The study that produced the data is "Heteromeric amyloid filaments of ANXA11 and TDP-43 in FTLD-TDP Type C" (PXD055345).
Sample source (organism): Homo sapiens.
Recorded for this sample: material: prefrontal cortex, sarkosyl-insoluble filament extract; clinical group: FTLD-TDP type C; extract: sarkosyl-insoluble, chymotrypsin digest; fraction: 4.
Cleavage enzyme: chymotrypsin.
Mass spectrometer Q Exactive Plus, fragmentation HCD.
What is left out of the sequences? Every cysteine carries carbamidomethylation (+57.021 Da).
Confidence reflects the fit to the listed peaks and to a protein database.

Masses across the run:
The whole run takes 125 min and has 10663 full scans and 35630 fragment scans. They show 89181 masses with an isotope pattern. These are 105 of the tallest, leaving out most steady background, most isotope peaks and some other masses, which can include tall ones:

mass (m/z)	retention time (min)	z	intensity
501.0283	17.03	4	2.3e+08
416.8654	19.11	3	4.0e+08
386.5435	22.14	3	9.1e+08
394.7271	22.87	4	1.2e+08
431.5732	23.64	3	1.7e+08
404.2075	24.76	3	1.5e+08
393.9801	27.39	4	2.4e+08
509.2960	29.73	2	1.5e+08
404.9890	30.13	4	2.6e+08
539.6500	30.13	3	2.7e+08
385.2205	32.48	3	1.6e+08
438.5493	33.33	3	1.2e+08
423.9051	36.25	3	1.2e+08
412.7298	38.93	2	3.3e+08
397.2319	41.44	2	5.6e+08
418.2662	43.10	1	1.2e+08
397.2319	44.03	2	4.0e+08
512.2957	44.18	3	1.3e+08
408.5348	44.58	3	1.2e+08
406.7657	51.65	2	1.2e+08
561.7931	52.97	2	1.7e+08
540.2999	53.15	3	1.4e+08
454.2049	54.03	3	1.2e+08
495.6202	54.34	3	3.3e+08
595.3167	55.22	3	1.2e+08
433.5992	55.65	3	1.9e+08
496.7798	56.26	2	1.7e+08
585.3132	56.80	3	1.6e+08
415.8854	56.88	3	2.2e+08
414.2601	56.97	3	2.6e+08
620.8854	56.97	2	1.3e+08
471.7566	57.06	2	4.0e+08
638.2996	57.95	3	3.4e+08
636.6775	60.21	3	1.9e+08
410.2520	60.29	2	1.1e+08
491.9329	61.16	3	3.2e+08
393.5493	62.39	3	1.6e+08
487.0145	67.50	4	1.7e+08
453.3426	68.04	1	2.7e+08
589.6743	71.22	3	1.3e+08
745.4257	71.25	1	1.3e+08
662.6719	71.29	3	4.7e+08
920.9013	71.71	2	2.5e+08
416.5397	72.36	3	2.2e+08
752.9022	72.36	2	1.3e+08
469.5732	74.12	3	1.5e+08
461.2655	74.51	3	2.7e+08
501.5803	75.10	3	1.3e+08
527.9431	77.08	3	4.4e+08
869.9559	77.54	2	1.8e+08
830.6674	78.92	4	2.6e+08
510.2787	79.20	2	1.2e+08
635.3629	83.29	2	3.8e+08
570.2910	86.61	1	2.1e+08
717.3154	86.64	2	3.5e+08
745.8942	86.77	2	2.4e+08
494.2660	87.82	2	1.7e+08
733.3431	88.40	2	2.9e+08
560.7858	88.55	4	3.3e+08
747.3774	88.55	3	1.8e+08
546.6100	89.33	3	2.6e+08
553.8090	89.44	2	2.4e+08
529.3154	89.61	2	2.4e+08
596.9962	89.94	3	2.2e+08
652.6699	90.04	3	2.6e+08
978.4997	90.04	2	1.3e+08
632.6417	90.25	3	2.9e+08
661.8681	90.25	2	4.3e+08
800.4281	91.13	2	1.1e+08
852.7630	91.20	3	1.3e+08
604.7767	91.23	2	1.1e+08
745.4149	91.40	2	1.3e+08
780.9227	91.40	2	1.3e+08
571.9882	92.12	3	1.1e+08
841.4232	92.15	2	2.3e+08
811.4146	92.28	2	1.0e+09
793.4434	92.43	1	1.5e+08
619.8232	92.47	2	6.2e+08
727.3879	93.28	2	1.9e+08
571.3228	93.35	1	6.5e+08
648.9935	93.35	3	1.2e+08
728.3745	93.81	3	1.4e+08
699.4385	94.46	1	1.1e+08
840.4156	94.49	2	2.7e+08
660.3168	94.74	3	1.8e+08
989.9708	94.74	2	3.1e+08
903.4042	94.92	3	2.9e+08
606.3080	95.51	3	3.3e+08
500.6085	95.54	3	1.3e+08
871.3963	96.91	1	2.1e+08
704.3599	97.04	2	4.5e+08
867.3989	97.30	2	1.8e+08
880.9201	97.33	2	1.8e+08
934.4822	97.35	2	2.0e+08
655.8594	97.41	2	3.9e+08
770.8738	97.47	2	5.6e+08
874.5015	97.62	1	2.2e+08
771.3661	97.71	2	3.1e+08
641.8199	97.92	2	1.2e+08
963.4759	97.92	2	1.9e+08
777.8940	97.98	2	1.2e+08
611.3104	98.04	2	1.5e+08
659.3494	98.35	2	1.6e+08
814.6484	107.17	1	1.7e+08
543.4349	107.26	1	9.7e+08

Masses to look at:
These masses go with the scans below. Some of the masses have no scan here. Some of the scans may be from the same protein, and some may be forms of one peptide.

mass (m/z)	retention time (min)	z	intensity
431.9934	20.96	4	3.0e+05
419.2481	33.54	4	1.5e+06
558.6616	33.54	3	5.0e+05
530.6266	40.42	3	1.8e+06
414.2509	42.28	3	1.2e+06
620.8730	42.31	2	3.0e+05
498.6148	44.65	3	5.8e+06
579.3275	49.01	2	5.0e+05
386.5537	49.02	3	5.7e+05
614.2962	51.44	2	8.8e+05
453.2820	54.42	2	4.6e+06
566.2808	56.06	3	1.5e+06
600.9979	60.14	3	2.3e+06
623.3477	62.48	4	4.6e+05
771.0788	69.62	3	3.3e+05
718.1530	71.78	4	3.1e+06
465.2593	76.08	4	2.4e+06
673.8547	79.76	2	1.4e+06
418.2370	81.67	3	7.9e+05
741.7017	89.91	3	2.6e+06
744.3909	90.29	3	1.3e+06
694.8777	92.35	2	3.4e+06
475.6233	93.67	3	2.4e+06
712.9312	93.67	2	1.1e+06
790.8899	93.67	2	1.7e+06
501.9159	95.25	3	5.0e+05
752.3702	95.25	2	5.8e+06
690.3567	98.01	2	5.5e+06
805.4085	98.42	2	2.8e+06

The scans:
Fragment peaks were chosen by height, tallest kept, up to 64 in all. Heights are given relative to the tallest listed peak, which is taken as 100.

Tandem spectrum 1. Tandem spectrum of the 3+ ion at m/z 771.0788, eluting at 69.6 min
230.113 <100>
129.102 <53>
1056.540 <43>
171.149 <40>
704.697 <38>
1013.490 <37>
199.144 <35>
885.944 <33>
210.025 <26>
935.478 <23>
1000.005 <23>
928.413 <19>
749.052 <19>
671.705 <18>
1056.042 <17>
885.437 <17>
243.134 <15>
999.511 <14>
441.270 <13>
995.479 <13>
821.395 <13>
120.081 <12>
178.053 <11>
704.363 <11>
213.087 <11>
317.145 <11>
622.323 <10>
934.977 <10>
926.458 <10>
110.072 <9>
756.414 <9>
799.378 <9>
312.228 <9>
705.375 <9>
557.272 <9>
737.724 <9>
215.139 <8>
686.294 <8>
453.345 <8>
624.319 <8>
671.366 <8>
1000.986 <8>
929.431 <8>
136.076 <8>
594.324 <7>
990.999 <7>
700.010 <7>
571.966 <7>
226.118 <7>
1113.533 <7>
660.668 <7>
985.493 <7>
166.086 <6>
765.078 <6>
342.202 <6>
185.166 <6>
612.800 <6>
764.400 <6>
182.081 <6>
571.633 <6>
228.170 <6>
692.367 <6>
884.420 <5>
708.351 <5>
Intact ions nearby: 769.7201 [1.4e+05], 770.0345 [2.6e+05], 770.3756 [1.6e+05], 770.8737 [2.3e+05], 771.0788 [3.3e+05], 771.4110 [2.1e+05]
Peptide call: VVIEVKVATQEGKEITCRSY as its M+2 isotope (high, 99%)
Protein: Gamma-glutamylcyclotransferase (GGCT, O75223)
Peak annotations:
1056.540 y18++ 13C
171.149 a2
704.697 y18+++ 13C
199.144 b2
885.944 y15++ 13C
935.478 y16++ 13C
1000.005 y17++ 13C
928.413 y7
1056.042 y18++
885.437 y15++
999.511 y17++
441.270 b4
821.395 y14++
704.363 y18+++
934.977 y16++
926.458 y16-NH3++
799.378 y6
312.228 b3
557.272 y9++
686.294 y5
136.076 Y immonium
990.999 y17-NH3++
1113.533 y9
342.202 internal VIE
764.400 p-H2O+++
182.081 y1

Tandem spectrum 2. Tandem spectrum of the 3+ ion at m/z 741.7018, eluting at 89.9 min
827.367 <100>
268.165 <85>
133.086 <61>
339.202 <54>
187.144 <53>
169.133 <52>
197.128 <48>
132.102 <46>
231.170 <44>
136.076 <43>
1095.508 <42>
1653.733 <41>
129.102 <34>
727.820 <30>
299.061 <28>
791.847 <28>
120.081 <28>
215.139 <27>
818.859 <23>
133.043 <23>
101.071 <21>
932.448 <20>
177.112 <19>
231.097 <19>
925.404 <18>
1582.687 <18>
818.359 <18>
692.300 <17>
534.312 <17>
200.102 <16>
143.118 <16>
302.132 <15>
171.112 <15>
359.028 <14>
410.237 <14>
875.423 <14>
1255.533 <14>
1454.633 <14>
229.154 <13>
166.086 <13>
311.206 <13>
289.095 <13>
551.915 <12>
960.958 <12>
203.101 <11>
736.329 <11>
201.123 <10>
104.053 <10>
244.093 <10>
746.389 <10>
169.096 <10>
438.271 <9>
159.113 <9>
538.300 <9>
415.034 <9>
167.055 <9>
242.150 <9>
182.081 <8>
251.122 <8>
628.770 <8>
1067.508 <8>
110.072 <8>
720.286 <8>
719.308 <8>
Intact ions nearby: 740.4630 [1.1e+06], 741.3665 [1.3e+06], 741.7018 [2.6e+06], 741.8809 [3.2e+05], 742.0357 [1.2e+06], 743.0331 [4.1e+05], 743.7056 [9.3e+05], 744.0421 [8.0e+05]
Peptide call: TIYRPDEGYCQAQAPVAAVL as its M+1 isotope (high, 99%)
Protein: TBC1 domain family member 10B (TBC1D10B, Q4KMP7)
Peak annotations:
827.367 b14++
268.165 internal APV
339.202 internal APVA
187.144 a2
197.128 b2-H2O
132.102 y1
231.170 y2
136.076 Y immonium
1095.508 b9
1653.733 b14
727.820 b12++
791.847 b13++
215.139 b2
818.859 b14-NH3++
133.043 C(cam) immonium
101.071 Q immonium
932.448 b8
1582.687 b13
818.359 b14-H2O++
692.300 b11++
200.102 internal QA
143.118 internal VA-CO
171.112 internal VA
875.423 b7
1255.533 b10
1454.633 b12
289.095 internal CQ
960.958 b17++
746.389 b6
169.096 internal AP
438.271 internal PVAAV
242.150 internal VAA
1067.508 a9
719.308 b12-NH3++

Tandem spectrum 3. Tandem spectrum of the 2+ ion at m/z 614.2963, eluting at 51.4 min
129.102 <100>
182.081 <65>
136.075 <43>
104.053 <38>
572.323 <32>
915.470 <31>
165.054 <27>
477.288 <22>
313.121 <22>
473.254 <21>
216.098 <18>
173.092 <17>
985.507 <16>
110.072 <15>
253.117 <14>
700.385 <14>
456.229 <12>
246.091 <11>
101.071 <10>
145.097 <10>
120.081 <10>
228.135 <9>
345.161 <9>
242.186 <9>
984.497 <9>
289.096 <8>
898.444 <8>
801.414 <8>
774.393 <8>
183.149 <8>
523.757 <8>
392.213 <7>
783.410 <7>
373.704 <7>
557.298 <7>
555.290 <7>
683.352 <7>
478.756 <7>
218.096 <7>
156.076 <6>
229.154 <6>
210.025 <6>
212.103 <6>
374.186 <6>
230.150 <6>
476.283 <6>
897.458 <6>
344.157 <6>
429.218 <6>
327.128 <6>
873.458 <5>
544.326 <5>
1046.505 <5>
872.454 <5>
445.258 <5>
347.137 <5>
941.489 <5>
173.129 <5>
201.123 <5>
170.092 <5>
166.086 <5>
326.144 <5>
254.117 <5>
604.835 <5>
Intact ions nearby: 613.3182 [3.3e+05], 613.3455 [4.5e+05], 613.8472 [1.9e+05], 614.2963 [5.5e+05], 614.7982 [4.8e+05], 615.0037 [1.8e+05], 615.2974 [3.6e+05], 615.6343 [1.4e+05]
Peptide call: KNMVVQTNMY (high, 99%)
Protein: PiggyBac transposable element-derived protein 5 (PGBD5, Q8N414)
Peak annotations:
182.081 y1
136.075 Y immonium
104.053 M immonium
572.323 b5
915.470 b8
313.121 y2
473.254 b4
216.098 internal TN
700.385 b6
456.229 b4-NH3
246.091 internal NM
101.071 Q immonium
228.135 internal VQ
345.161 internal NMV
898.444 b8-NH3
523.757 b9++
392.213 b7-H2O++
783.410 b7-H2O
555.290 b5-NH3
683.352 b6-NH3
218.096 internal NM-CO
374.186 b3
897.458 b8-H2O
344.157 internal QTN
544.326 a5
1046.505 b9
445.258 a4
347.137 internal TNM
326.144 internal QTN-H2O

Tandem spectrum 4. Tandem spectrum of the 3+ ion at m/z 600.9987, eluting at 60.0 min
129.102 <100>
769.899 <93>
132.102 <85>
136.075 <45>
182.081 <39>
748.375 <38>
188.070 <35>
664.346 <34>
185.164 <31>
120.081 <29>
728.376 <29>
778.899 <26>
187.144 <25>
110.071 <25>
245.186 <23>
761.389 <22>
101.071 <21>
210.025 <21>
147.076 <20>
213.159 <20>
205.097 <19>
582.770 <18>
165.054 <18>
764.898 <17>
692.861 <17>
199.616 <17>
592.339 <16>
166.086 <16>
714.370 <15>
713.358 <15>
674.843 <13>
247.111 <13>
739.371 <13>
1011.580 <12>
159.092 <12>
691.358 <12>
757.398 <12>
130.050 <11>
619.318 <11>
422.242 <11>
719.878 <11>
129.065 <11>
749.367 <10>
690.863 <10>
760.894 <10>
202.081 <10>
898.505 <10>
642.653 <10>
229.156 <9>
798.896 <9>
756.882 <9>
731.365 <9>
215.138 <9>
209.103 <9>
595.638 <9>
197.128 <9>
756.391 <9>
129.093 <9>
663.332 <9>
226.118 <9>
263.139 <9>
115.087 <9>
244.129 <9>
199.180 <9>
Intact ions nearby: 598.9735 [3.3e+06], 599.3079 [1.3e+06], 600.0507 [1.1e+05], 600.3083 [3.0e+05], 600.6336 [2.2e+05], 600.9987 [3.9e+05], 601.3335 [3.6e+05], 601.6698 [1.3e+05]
Peptide call: IVDGRGKATISNDGATIL (fairly high, 90%)
Protein: T-complex protein 1 subunit eta (CCT7, Q99832)
Peak annotations:
769.899 b16-H2O++
132.102 y1
664.346 b13++
185.164 a2
728.376 b15++
778.899 b16++
245.186 y2
213.159 b2
692.861 b14++
1011.580 b10
719.878 b15-NH3++
898.505 b9

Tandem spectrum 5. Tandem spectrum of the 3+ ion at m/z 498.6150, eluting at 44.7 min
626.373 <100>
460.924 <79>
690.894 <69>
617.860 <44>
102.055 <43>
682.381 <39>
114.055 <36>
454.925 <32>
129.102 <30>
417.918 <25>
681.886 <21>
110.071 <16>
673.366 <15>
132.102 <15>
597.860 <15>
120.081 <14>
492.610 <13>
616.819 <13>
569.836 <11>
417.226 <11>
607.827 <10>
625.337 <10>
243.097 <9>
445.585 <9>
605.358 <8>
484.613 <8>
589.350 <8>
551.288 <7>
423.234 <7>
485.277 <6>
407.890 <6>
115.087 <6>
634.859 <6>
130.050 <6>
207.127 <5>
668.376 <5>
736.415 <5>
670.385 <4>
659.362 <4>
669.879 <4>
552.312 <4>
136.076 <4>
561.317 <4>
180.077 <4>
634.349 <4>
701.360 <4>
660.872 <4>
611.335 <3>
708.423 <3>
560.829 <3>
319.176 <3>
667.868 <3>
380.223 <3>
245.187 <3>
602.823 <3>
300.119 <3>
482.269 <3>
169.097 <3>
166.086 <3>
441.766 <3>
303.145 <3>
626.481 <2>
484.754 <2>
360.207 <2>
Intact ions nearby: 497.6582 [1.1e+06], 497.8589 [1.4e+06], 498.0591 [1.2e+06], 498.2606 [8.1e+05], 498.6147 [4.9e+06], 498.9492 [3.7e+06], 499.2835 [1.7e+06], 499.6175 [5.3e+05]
Peptide call: (+42.01)-AEGGGGARRRAPALL (fairly high, 90%)
Protein: PiggyBac transposable element-derived protein 5 (PGBD5, Q8N414)
Peak annotations:
626.373 y13++
690.894 y14++
617.860 y13-NH3++
102.055 E immonium
682.381 y14-NH3++
114.055 b1
417.918 y13+++
681.886 y14-H2O++
673.366 b14-NH3++
132.102 y1
597.860 y12++
492.610 p-H2O+++
616.819 b13-NH3++
625.337 b13++
243.097 b2
589.350 y12-NH3++
245.187 y2
300.119 b3
169.097 internal AP

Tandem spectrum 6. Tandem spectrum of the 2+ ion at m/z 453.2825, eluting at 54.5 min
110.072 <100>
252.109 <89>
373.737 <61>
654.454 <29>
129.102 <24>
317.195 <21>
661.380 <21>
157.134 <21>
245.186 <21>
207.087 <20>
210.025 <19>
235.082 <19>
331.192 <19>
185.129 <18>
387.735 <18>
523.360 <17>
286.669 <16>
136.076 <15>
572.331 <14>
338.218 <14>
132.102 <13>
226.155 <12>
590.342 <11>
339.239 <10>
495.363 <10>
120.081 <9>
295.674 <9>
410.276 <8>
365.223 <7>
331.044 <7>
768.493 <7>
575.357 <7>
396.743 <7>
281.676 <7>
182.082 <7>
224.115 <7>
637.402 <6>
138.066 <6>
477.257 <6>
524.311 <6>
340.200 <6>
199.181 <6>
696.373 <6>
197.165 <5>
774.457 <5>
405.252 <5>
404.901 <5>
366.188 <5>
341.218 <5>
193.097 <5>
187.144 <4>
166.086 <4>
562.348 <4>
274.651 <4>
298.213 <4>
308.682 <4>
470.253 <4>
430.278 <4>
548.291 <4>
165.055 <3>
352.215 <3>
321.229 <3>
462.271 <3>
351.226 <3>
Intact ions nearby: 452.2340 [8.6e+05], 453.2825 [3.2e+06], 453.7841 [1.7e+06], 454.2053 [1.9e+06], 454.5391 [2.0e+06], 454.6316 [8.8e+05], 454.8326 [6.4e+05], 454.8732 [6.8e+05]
Peptide call: HNPKIALL (high, 99%)
Protein: T-complex protein 1 subunit eta (CCT7, Q99832)
Peak annotations:
110.072 H immonium
252.109 b2
654.454 y6
661.380 b6
157.134 internal IA-CO
245.186 y2
235.082 b2-NH3
331.192 b6++
185.129 internal IA
387.735 b7++
523.360 internal PKIAL
286.669 b5-H2O++
572.331 b5-H2O
132.102 y1
226.155 internal PK
590.342 b5
339.239 internal PKI
295.674 b5++
410.276 internal PKIA
768.493 y7
224.115 a2
477.257 b4
340.200 internal NPK
774.457 b7
562.348 a5
298.213 y3-H2O

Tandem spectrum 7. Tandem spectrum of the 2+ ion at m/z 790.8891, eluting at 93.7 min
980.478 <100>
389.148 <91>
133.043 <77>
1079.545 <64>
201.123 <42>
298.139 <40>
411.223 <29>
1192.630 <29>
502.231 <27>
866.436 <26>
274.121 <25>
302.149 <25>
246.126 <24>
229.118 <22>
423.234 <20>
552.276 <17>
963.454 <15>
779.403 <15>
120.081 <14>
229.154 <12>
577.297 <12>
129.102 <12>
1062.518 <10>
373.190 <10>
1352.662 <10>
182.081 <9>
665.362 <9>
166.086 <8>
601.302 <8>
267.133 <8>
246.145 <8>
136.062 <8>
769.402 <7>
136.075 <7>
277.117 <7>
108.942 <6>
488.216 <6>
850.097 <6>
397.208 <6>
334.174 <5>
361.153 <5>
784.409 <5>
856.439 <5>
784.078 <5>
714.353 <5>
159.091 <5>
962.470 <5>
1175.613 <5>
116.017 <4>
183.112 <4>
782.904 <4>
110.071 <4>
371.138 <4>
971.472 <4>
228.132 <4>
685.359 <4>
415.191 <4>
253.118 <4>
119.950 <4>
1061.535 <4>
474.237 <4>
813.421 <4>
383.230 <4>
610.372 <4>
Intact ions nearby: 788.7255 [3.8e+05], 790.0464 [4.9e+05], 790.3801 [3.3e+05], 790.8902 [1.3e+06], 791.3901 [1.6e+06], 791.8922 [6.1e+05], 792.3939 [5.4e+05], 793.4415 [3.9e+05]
Peptide call: DLCLVNSNLERTF (high, 99%)
Protein: MAGUK p55 subfamily member 2 (MPP2, Q14168)
Peak annotations:
980.478 y8
389.148 b3
133.043 C(cam) immonium
1079.545 y9
201.123 a2
1192.630 y10
502.231 b4
866.436 y7
274.121 internal LC
246.126 internal LC-CO
229.118 b2
423.234 y3
552.276 y4
963.454 y8-NH3
779.403 y6
120.081 F immonium
1062.518 y9-NH3
373.190 internal CLV
1352.662 y11
665.362 y5
166.086 y1
601.302 b5
267.133 y2
361.153 a3
962.470 y8-H2O
1175.613 y10-NH3
371.138 b3-H2O
228.132 internal NL
415.191 internal VNSN
1061.535 y9-H2O
474.237 a4

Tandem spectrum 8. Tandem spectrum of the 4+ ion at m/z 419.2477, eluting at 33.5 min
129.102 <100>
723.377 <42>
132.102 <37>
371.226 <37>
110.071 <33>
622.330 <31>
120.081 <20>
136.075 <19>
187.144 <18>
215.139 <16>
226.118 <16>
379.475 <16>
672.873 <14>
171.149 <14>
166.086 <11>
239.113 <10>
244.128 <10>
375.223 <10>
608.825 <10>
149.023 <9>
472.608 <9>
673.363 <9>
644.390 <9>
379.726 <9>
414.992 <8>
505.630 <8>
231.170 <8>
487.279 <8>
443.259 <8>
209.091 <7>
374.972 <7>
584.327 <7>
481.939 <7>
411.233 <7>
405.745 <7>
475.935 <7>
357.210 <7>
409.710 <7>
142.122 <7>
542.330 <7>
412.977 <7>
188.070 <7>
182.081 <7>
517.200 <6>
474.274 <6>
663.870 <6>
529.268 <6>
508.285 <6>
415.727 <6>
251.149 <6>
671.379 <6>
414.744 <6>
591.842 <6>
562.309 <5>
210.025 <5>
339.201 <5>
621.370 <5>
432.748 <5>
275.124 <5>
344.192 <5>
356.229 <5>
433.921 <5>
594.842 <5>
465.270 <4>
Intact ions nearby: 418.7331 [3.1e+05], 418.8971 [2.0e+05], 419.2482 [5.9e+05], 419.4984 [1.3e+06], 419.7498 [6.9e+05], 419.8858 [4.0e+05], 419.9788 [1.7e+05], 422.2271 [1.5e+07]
Peptide call: DKLEKIHHSGAKVVL (high, 99%)
Protein: T-complex protein 1 subunit eta (CCT7, Q99832)
Peak annotations:
132.102 y1
371.226 internal KLE
110.071 H immonium
226.118 b2-H2O
672.873 b12++
244.128 b2
608.825 b11++
414.992 p-NH3++++
231.170 y2
481.939 b13+++
405.745 y8++
357.210 b3
474.274 y9++
663.870 b12-H2O++
508.285 internal EKIH
414.744 p-H2O++++
339.201 b3-H2O
432.748 b7++
344.192 internal SGAK
356.229 internal GAKV
465.270 y9-H2O++

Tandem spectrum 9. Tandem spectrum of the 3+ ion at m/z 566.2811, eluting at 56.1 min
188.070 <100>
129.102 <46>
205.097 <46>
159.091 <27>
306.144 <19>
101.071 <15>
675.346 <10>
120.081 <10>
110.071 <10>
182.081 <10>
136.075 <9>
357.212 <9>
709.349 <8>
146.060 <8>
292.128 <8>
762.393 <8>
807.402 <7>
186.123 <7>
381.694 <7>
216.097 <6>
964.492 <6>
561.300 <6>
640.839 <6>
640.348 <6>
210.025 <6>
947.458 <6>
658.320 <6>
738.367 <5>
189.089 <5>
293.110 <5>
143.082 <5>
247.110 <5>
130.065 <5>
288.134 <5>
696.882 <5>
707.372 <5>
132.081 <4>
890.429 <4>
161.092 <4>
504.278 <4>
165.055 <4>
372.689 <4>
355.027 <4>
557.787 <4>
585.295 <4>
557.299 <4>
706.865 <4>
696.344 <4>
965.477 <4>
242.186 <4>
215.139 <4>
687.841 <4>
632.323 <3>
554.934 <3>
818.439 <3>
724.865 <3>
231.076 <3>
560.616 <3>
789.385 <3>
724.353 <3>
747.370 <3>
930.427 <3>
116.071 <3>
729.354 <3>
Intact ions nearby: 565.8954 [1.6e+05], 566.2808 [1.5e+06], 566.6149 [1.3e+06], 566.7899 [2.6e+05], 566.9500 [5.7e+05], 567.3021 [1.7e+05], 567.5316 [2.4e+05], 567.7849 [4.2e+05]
Peptide call: KLDFGNSQGKTSQTW (high, 99%)
Protein: Gamma-glutamylcyclotransferase (GGCT, O75223)
Peak annotations:
205.097 y1
159.091 W immonium
306.144 y2
101.071 Q immonium
675.346 b6
120.081 F immonium
357.212 b3
762.393 b7
807.402 y7
381.694 b7++
561.300 b5
947.458 b9
658.320 b6-NH3
738.367 b14-NH3++
288.134 y2-H2O
890.429 b8
504.278 b4
372.689 b7-H2O++
696.344 b13++
242.186 b2
687.841 b13-NH3++
632.323 b12++
560.616 p-NH3+++
789.385 y7-H2O
930.427 b9-NH3

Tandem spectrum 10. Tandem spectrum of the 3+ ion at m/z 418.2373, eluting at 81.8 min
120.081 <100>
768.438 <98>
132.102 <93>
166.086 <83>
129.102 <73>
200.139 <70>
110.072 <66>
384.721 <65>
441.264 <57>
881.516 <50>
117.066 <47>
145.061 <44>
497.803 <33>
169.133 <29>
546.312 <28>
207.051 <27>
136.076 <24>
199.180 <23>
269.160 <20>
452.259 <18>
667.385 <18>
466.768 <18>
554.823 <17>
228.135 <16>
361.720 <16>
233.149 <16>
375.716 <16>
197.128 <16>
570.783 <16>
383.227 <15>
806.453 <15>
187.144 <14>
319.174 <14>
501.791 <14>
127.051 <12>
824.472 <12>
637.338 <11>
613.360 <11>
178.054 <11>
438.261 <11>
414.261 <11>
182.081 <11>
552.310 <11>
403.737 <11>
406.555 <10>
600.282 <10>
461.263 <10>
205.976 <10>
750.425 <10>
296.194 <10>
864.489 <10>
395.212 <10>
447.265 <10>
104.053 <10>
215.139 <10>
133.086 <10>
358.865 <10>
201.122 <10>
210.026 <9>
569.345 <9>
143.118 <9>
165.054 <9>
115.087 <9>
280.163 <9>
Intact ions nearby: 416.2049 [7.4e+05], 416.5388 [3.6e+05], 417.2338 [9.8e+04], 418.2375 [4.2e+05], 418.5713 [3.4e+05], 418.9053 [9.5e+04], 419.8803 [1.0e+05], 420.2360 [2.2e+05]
Peptide call: GSNLLTERIHL (high, 99%)
Protein: Gamma-glutamylcyclotransferase (GGCT, O75223)
Peak annotations:
768.438 y6
132.102 y1
200.139 internal NL-CO
110.072 H immonium
384.721 y6++
441.264 y7++
881.516 y7
117.066 a2
145.061 b2
497.803 y8++
546.312 y9-NH3++
269.160 y2
667.385 y5
554.823 y9++
228.135 internal NL
375.716 y6-H2O++
197.128 internal LT-H2O
187.144 internal LT-CO
127.051 b2-H2O
750.425 y6-H2O
864.489 y7-NH3
215.139 internal LT

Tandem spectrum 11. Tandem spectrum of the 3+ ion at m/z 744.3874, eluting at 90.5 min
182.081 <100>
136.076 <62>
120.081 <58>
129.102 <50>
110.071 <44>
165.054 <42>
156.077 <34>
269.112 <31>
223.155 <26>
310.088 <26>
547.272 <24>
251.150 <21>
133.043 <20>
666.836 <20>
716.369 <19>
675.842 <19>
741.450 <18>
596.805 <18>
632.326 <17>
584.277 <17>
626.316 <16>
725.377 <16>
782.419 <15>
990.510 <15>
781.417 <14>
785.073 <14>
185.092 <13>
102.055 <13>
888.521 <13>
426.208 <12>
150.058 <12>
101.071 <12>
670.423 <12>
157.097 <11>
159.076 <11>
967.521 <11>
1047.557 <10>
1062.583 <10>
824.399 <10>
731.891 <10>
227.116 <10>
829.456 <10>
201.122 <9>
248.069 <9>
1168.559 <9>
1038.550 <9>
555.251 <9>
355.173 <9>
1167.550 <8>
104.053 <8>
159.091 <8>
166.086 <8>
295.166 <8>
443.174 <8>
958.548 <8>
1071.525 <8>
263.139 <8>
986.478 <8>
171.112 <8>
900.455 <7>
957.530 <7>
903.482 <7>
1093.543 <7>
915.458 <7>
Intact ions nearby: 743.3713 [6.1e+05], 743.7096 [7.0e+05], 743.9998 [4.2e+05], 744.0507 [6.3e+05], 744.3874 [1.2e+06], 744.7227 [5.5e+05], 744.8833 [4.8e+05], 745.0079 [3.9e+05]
Peptide call: KSVILEAFSSPSEEVKSAASY as its M+2 isotope (fairly high, 90%)
Protein: Cullin-associated NEDD8-dissociated protein 1 (CAND1, Q86VP6)
Peak annotations:
182.081 y1
136.076 Y immonium
120.081 F immonium
269.112 y2
741.450 b7
584.277 y11++
626.316 y6
725.377 y7
102.055 E immonium
888.521 b8
670.423 b6
1062.583 b10
1168.559 y11 13C
1167.550 y11
443.174 internal PSEE
957.530 b9-H2O

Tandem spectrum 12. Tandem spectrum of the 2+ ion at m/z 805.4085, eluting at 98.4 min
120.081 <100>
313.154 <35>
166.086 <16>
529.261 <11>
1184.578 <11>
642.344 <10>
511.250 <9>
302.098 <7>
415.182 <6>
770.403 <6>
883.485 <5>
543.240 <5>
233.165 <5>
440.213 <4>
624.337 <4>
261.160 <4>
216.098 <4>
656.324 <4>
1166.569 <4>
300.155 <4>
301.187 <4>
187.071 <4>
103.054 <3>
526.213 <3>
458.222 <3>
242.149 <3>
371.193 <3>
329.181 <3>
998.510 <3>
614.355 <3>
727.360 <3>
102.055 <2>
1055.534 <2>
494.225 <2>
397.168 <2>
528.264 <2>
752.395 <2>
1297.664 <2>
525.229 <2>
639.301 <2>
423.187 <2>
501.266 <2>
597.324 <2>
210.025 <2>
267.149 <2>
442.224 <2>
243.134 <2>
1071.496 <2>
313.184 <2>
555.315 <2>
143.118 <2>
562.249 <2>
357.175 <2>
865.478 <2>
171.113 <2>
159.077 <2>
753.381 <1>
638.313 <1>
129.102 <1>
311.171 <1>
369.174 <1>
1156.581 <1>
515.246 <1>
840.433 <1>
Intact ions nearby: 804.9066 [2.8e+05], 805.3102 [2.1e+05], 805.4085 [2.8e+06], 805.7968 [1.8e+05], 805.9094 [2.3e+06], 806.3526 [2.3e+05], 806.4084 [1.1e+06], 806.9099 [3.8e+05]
Peptide call: SAGLEAIQLDGEIFF (high, 99%)
Protein: TBC1 domain family member 10B (TBC1D10B, Q4KMP7)
Peak annotations:
120.081 F immonium
313.154 y2
166.086 y1
529.261 b6
1184.578 b12
642.344 b7
511.250 b6-H2O
302.098 internal DGE
415.182 internal LDGE
770.403 b8
883.485 b9
233.165 internal IF-CO
440.213 b5-H2O
624.337 b7-H2O
261.160 internal IF
216.098 b3
1166.569 b12-H2O
300.155 internal GLE
301.187 a4
187.071 internal GE
458.222 b5
242.149 internal IQ
371.193 internal AGLE
329.181 b4
998.510 b10
102.055 E immonium
1055.534 b11
752.395 b8-H2O
1297.664 b13
501.266 a6
243.134 internal LE
313.184 internal AIQ
143.118 internal GL-CO
357.175 internal QLD
865.478 b9-H2O
171.113 internal GL
159.077 b2
753.381 b8-NH3
311.171 b4-H2O
1156.581 a12

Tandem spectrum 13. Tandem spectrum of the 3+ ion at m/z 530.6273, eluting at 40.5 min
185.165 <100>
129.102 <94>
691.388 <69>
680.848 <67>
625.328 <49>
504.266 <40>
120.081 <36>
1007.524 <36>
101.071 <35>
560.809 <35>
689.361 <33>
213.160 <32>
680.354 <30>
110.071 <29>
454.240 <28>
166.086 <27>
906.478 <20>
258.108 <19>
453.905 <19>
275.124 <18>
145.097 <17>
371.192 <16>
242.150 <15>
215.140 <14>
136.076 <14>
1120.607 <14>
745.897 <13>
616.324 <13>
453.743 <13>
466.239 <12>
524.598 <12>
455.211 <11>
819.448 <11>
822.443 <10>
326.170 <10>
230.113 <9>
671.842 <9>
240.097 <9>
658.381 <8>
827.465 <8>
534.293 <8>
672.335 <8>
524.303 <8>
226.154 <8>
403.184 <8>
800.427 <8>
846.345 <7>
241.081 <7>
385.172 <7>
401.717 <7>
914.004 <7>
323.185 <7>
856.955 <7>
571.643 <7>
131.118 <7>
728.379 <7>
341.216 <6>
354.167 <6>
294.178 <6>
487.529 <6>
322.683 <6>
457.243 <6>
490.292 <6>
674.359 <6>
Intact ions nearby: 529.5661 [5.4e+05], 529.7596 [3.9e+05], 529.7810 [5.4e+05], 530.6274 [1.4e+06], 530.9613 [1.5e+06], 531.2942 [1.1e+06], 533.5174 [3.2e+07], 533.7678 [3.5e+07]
Peptide call: VLQEITSQPKRQY (high, 99%)
Protein: Cullin-associated NEDD8-dissociated protein 1 (CAND1, Q86VP6)
Peak annotations:
185.165 a2
691.388 y5
680.848 y11-NH3++
625.328 y10++
504.266 y8++
1007.524 y8
101.071 Q immonium
560.809 y9++
689.361 y11++
213.160 b2
680.354 y11-H2O++
906.478 y7
258.108 internal QE
371.192 internal LQE
242.150 internal LQ
215.140 internal IT
136.076 Y immonium
1120.607 y9
745.897 y12++
616.324 y10-H2O++
453.743 y7++
466.239 y3
819.448 y6
230.113 internal QE-CO
240.097 internal QE-H2O
226.154 internal PK
401.717 y6-NH3++
341.216 b3
674.359 y5-NH3

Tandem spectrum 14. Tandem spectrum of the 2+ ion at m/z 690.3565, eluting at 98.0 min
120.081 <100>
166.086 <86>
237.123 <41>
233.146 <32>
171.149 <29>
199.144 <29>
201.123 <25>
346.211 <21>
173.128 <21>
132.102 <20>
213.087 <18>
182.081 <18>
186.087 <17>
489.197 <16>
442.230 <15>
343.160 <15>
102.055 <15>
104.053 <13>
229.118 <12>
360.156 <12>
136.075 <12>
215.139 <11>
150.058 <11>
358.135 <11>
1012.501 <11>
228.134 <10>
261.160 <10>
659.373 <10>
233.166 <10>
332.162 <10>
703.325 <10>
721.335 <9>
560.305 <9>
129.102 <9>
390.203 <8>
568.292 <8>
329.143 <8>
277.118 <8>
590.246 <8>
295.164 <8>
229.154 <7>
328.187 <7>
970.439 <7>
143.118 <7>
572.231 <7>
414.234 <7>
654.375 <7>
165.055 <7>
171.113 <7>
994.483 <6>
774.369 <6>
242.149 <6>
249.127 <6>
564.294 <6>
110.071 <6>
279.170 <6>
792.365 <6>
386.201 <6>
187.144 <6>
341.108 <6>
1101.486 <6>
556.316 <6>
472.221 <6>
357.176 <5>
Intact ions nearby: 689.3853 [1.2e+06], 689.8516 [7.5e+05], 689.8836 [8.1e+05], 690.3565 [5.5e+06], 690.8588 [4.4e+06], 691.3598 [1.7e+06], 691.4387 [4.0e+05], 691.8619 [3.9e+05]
Peptide call: VVFIEAPDFETL (high, 99%)
Protein: MAGUK p55 subfamily member 2 (MPP2, Q14168)
Peak annotations:
120.081 F immonium
233.146 y2
171.149 a2
199.144 b2
346.211 b3
132.102 y1
489.197 internal PDFE
102.055 E immonium
360.156 internal PDF
215.139 y2-H2O
659.373 b6
703.325 y6-H2O
721.335 y6
390.203 internal FIE
590.246 internal PDFET
774.369 y7-H2O
792.365 y7

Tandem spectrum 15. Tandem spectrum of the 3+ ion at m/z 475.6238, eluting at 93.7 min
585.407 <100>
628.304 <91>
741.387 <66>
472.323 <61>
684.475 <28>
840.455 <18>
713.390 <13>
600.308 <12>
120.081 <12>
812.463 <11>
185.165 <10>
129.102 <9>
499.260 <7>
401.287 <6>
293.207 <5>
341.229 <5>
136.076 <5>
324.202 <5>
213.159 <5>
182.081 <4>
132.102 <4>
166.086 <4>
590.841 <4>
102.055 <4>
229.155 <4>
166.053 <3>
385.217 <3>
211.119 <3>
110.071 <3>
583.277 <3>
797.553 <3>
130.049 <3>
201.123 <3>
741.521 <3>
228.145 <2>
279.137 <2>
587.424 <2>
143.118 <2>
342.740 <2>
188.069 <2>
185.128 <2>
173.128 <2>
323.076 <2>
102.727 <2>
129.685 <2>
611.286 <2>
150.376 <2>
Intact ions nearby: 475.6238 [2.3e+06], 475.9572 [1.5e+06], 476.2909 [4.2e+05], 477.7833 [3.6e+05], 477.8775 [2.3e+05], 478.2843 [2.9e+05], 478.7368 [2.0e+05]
Peptide call: RVEGGELVIARIL (high, 99%)
Protein: MAGUK p55 subfamily member 2 (MPP2, Q14168)
Peak annotations:
585.407 y5
628.304 b6
741.387 b7
472.323 y4
684.475 y6
840.455 b8
713.390 a7
600.308 a6
120.081 b2-NH3++
812.463 a8
185.165 internal LV-CO
499.260 b5
401.287 y3
293.207 y5++
341.229 internal IAR
213.159 internal LV
132.102 y1
590.841 b11++
102.055 E immonium
385.217 b3
797.553 y7
228.145 internal AR
342.740 y6++
185.128 internal IA

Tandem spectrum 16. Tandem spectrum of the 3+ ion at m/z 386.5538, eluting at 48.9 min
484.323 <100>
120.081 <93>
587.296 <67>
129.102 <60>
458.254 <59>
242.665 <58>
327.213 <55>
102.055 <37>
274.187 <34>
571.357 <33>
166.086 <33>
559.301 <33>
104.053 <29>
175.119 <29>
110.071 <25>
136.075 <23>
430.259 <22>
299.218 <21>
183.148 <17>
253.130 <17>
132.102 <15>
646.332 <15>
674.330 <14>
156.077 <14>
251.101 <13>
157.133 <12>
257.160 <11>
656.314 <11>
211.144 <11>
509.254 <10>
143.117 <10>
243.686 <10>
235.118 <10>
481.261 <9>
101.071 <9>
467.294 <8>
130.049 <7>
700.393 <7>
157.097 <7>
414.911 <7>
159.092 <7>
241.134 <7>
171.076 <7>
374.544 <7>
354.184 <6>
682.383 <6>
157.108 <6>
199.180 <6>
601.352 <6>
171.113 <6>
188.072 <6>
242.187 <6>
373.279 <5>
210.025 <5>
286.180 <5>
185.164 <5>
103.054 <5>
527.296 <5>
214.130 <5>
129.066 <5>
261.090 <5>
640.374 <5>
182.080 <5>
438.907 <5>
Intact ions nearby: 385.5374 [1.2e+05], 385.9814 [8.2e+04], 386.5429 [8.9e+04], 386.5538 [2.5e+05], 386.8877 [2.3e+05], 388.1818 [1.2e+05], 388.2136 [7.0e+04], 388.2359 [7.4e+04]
Peptide call: RGIMESPIVR (high, 99%)
Protein: MAGUK p55 subfamily member 2 (MPP2, Q14168)
Peak annotations:
484.323 y4
587.296 b5
458.254 b4
242.665 y4++
327.213 b3
102.055 E immonium
274.187 y2
571.357 y5
559.301 a5
104.053 M immonium
175.119 y1
430.259 a4
299.218 a3
183.148 internal PI-CO
646.332 a6
674.330 b6
257.160 y2-NH3
656.314 b6-H2O
211.144 internal PI
143.117 internal GI-CO
467.294 y4-NH3
700.393 y6
682.383 y6-H2O
157.108 y1-H2O
171.113 internal GI
286.180 y5++
214.130 b2
261.090 internal ME

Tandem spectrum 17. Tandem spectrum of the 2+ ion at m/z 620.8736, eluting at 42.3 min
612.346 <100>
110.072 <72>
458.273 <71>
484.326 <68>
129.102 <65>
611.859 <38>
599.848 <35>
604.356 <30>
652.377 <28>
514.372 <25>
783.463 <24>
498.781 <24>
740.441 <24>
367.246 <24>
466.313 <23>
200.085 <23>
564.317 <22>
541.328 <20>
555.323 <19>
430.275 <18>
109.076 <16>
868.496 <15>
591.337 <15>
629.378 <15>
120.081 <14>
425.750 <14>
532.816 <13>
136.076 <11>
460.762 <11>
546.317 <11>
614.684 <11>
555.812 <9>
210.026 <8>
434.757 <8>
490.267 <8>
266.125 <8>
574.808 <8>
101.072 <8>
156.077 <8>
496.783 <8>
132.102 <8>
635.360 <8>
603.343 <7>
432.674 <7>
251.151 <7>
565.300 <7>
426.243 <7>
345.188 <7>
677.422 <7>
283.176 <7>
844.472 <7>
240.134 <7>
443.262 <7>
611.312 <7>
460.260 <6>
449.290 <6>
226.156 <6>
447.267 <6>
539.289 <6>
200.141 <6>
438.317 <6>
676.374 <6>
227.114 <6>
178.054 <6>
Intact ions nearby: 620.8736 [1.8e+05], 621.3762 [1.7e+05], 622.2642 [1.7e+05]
Peptide call: SRTIPGKQQLL (high, 99%)
Protein: T-complex protein 1 subunit eta (CCT7, Q99832)
Peak annotations:
612.346 b6
458.273 b4
611.859 p-H2O++
652.377 internal PGKQQL
783.463 y7
498.781 b9++
740.441 b7
555.323 b5
430.275 a4
868.496 b8
425.750 b8-H2O++
546.317 b10-H2O++
434.757 b8++
490.267 b9-NH3++
101.072 Q immonium
132.102 y1
426.243 b8-NH3++
345.188 b3
283.176 internal PGK
539.289 internal PGKQQ
227.114 b2-NH3

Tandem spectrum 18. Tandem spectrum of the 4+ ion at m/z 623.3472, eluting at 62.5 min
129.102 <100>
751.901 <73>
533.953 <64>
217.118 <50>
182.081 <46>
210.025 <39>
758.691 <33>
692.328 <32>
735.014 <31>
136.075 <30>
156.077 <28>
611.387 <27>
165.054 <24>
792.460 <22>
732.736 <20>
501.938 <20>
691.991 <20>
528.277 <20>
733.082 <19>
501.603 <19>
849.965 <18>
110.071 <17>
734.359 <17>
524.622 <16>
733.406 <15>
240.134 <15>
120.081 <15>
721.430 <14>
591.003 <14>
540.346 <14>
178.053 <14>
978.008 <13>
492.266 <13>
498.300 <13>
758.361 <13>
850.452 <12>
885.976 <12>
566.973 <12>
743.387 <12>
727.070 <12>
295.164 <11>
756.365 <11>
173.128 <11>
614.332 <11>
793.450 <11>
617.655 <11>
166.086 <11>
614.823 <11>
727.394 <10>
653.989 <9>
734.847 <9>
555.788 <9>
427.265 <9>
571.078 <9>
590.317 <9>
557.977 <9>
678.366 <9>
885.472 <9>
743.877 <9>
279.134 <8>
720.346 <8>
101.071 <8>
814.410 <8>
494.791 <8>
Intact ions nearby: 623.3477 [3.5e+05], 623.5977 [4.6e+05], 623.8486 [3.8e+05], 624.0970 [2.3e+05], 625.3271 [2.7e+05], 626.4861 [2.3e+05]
Peptide call: KEKIEAEKGRDAFPVAGQKLIY (fairly high, 90%)
Protein: UV excision repair protein RAD23 homolog A (RAD23A, P54725)
Peak annotations:
751.901 b13++
533.953 b14+++
182.081 y1
136.075 Y immonium
792.460 y7
732.736 b20+++
501.938 b13+++ 13C
501.603 b13+++
849.965 b15++
240.134 b2-H2O
120.081 F immonium
721.430 y6
978.008 b18++
885.976 b16++ 13C
566.973 b15+++
743.387 b13-NH3++
295.164 y2
427.265 internal GQKL
678.366 b12++
885.472 b16++
101.071 Q immonium
494.791 y9++

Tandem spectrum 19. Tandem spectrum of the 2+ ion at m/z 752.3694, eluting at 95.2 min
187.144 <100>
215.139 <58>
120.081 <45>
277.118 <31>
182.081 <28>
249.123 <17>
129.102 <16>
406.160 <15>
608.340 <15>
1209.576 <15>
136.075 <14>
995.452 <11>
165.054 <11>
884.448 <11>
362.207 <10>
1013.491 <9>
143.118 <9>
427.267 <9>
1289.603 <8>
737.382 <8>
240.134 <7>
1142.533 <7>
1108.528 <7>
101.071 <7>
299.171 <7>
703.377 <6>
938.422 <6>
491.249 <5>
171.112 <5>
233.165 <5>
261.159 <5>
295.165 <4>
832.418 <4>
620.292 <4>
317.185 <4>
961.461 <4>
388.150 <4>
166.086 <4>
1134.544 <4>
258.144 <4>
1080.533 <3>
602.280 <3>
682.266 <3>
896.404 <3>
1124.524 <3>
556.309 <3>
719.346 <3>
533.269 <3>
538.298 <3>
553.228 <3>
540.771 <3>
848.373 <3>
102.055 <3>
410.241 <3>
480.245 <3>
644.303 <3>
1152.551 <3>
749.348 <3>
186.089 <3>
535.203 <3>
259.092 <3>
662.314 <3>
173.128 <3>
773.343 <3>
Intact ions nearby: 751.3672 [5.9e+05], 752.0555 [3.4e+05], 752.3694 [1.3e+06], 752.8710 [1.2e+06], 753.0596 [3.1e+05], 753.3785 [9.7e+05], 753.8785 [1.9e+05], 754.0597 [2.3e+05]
Peptide call: TLFEEFEKQGIY (high, 99%)
Protein: PiggyBac transposable element-derived protein 5 (PGBD5, Q8N414)
Peak annotations:
187.144 a2
215.139 b2
120.081 F immonium
277.118 internal FE
182.081 y1
249.123 internal FE-CO
406.160 internal FEE
608.340 y5
1209.576 b10
136.075 Y immonium
884.448 y7
362.207 b3
1013.491 y8
143.118 internal GI-CO
427.267 internal KQGI
1289.603 y10
737.382 y6
240.134 internal EK-H2O
1142.533 y9
101.071 Q immonium
299.171 internal QGI
491.249 b4
171.112 internal GI
233.165 internal LF-CO
261.159 internal LF
295.165 y2
620.292 b5
388.150 internal FEE-H2O
1134.544 b9-H2O
258.144 internal EK
602.280 b5-H2O
896.404 b7
1124.524 y9-H2O
533.269 internal FEKQ
553.228 internal FEEF
102.055 E immonium
480.245 y4
1152.551 b9
749.348 b6-H2O
186.089 internal QG
535.203 internal EEFE
259.092 internal EE

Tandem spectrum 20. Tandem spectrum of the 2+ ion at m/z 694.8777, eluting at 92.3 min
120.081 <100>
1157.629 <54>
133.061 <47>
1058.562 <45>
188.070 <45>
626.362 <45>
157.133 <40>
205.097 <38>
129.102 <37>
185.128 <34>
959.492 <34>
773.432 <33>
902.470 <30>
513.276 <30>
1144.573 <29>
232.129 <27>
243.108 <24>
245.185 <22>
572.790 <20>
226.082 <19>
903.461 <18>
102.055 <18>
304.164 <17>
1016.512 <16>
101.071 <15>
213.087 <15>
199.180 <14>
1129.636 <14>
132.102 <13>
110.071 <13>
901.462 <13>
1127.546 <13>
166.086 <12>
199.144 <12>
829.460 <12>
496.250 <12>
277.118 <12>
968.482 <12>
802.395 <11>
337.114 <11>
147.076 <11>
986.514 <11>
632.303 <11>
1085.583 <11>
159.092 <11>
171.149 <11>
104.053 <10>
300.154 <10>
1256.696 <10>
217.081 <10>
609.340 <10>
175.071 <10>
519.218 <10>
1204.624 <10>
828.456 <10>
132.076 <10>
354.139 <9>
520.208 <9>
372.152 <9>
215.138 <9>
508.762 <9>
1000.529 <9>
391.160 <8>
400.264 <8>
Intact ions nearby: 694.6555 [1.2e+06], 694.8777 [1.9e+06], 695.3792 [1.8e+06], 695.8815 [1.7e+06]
Peptide call: no peptide assigned

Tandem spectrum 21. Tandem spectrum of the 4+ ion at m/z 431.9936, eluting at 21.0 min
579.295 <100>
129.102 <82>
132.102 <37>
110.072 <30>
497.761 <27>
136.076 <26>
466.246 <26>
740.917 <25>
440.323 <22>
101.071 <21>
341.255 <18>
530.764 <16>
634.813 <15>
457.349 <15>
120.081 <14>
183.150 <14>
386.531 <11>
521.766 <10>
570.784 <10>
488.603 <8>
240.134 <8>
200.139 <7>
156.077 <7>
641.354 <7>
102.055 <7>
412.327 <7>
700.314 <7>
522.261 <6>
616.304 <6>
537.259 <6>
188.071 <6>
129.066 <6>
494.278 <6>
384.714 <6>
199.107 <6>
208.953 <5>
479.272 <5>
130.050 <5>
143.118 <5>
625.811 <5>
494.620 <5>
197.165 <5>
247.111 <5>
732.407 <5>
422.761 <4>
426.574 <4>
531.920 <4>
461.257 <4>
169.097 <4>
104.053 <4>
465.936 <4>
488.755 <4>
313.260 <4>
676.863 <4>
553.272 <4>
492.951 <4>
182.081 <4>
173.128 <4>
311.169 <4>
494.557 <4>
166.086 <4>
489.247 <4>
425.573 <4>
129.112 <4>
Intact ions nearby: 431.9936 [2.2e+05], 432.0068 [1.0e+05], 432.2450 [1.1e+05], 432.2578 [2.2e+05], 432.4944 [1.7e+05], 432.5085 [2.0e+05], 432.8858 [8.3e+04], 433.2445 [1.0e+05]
Peptide call: KIVVQPETQHRARY (fairly high, 90%)
Protein: Nuclear factor of activated T-cells 5 (NFAT5, O94916)
Peak annotations:
579.295 y9++
110.072 H immonium
136.076 Y immonium
466.246 y7++
440.323 b4
101.071 Q immonium
341.255 b3
530.764 y8++
634.813 y10-NH3++
386.531 y9+++
521.766 y8-H2O++
570.784 y9-NH3++
102.055 E immonium
412.327 a4
313.260 a3
182.081 y1
311.169 y7+++
129.112 R immonium

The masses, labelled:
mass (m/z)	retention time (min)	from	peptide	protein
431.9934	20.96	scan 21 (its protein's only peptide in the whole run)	KIVVQPETQHRARY	NFAT5 (rests on one peptide)
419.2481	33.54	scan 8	DKLEKIHHSGAKVVL	CCT7
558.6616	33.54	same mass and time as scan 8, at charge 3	DKLEKIHHSGAKVVL	CCT7
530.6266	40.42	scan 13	VLQEITSQPKRQY	CAND1
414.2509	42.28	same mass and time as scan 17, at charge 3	SRTIPGKQQLL	CCT7
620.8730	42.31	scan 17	SRTIPGKQQLL	CCT7
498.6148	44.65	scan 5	(+42.01)-AEGGGGARRRAPALL	PGBD5
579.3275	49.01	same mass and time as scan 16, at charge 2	RGIMESPIVR	MPP2
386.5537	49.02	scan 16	RGIMESPIVR	MPP2
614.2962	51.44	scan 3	KNMVVQTNMY	PGBD5
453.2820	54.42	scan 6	HNPKIALL	CCT7
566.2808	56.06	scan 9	KLDFGNSQGKTSQTW	GGCT
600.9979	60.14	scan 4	IVDGRGKATISNDGATIL	CCT7
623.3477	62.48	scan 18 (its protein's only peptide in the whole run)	KEKIEAEKGRDAFPVAGQKLIY	RAD23A (rests on one peptide)
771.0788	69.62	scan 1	VVIEVKVATQEGKEITCRSY as its M+2 isotope	GGCT
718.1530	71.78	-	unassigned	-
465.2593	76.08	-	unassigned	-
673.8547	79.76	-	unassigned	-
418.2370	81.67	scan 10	GSNLLTERIHL	GGCT
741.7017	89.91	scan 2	TIYRPDEGYCQAQAPVAAVL as its M+1 isotope	TBC1D10B
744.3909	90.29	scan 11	KSVILEAFSSPSEEVKSAASY as its M+2 isotope	CAND1
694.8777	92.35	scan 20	unassigned	-
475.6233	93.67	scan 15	RVEGGELVIARIL	MPP2
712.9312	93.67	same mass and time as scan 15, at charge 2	RVEGGELVIARIL	MPP2
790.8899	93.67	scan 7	DLCLVNSNLERTF	MPP2
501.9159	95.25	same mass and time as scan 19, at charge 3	TLFEEFEKQGIY	PGBD5
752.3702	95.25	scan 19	TLFEEFEKQGIY	PGBD5
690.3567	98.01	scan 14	VVFIEAPDFETL	MPP2
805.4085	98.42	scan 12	SAGLEAIQLDGEIFF	TBC1D10B

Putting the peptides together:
- Scans 1, 9 and 10: 3 peptides of Gamma-glutamylcyclotransferase (GGCT, O75223). These scans cover residues 23-33, 50-64 and 106-125 of its 188 residues.
- Scans 2 and 12: 2 peptides of TBC1 domain family member 10B (TBC1D10B, Q4KMP7). These scans cover residues 436-455 and 481-495 of its 808 residues.
- Scans 3, 5 and 19: 3 peptides of PiggyBac transposable element-derived protein 5 (PGBD5, Q8N414). These scans cover residues 2-16, 136-145 and 350-361 of its 524 residues.
- Scans 4, 6, 8 and 17: 4 peptides of T-complex protein 1 subunit eta (CCT7, Q99832). These scans cover residues 49-66, 233-240, 276-290 and 424-434 of its 543 residues.
- Scans 7, 14, 15 and 16: 4 peptides of MAGUK p55 subfamily member 2 (MPP2, Q14168). These scans cover residues 37-46, 180-192, 489-500 and 541-553 of its 576 residues.
- Scans 11 and 13: 2 peptides of Cullin-associated NEDD8-dissociated protein 1 (CAND1, Q86VP6). These scans cover residues 858-878 and 895-907 of its 1230 residues.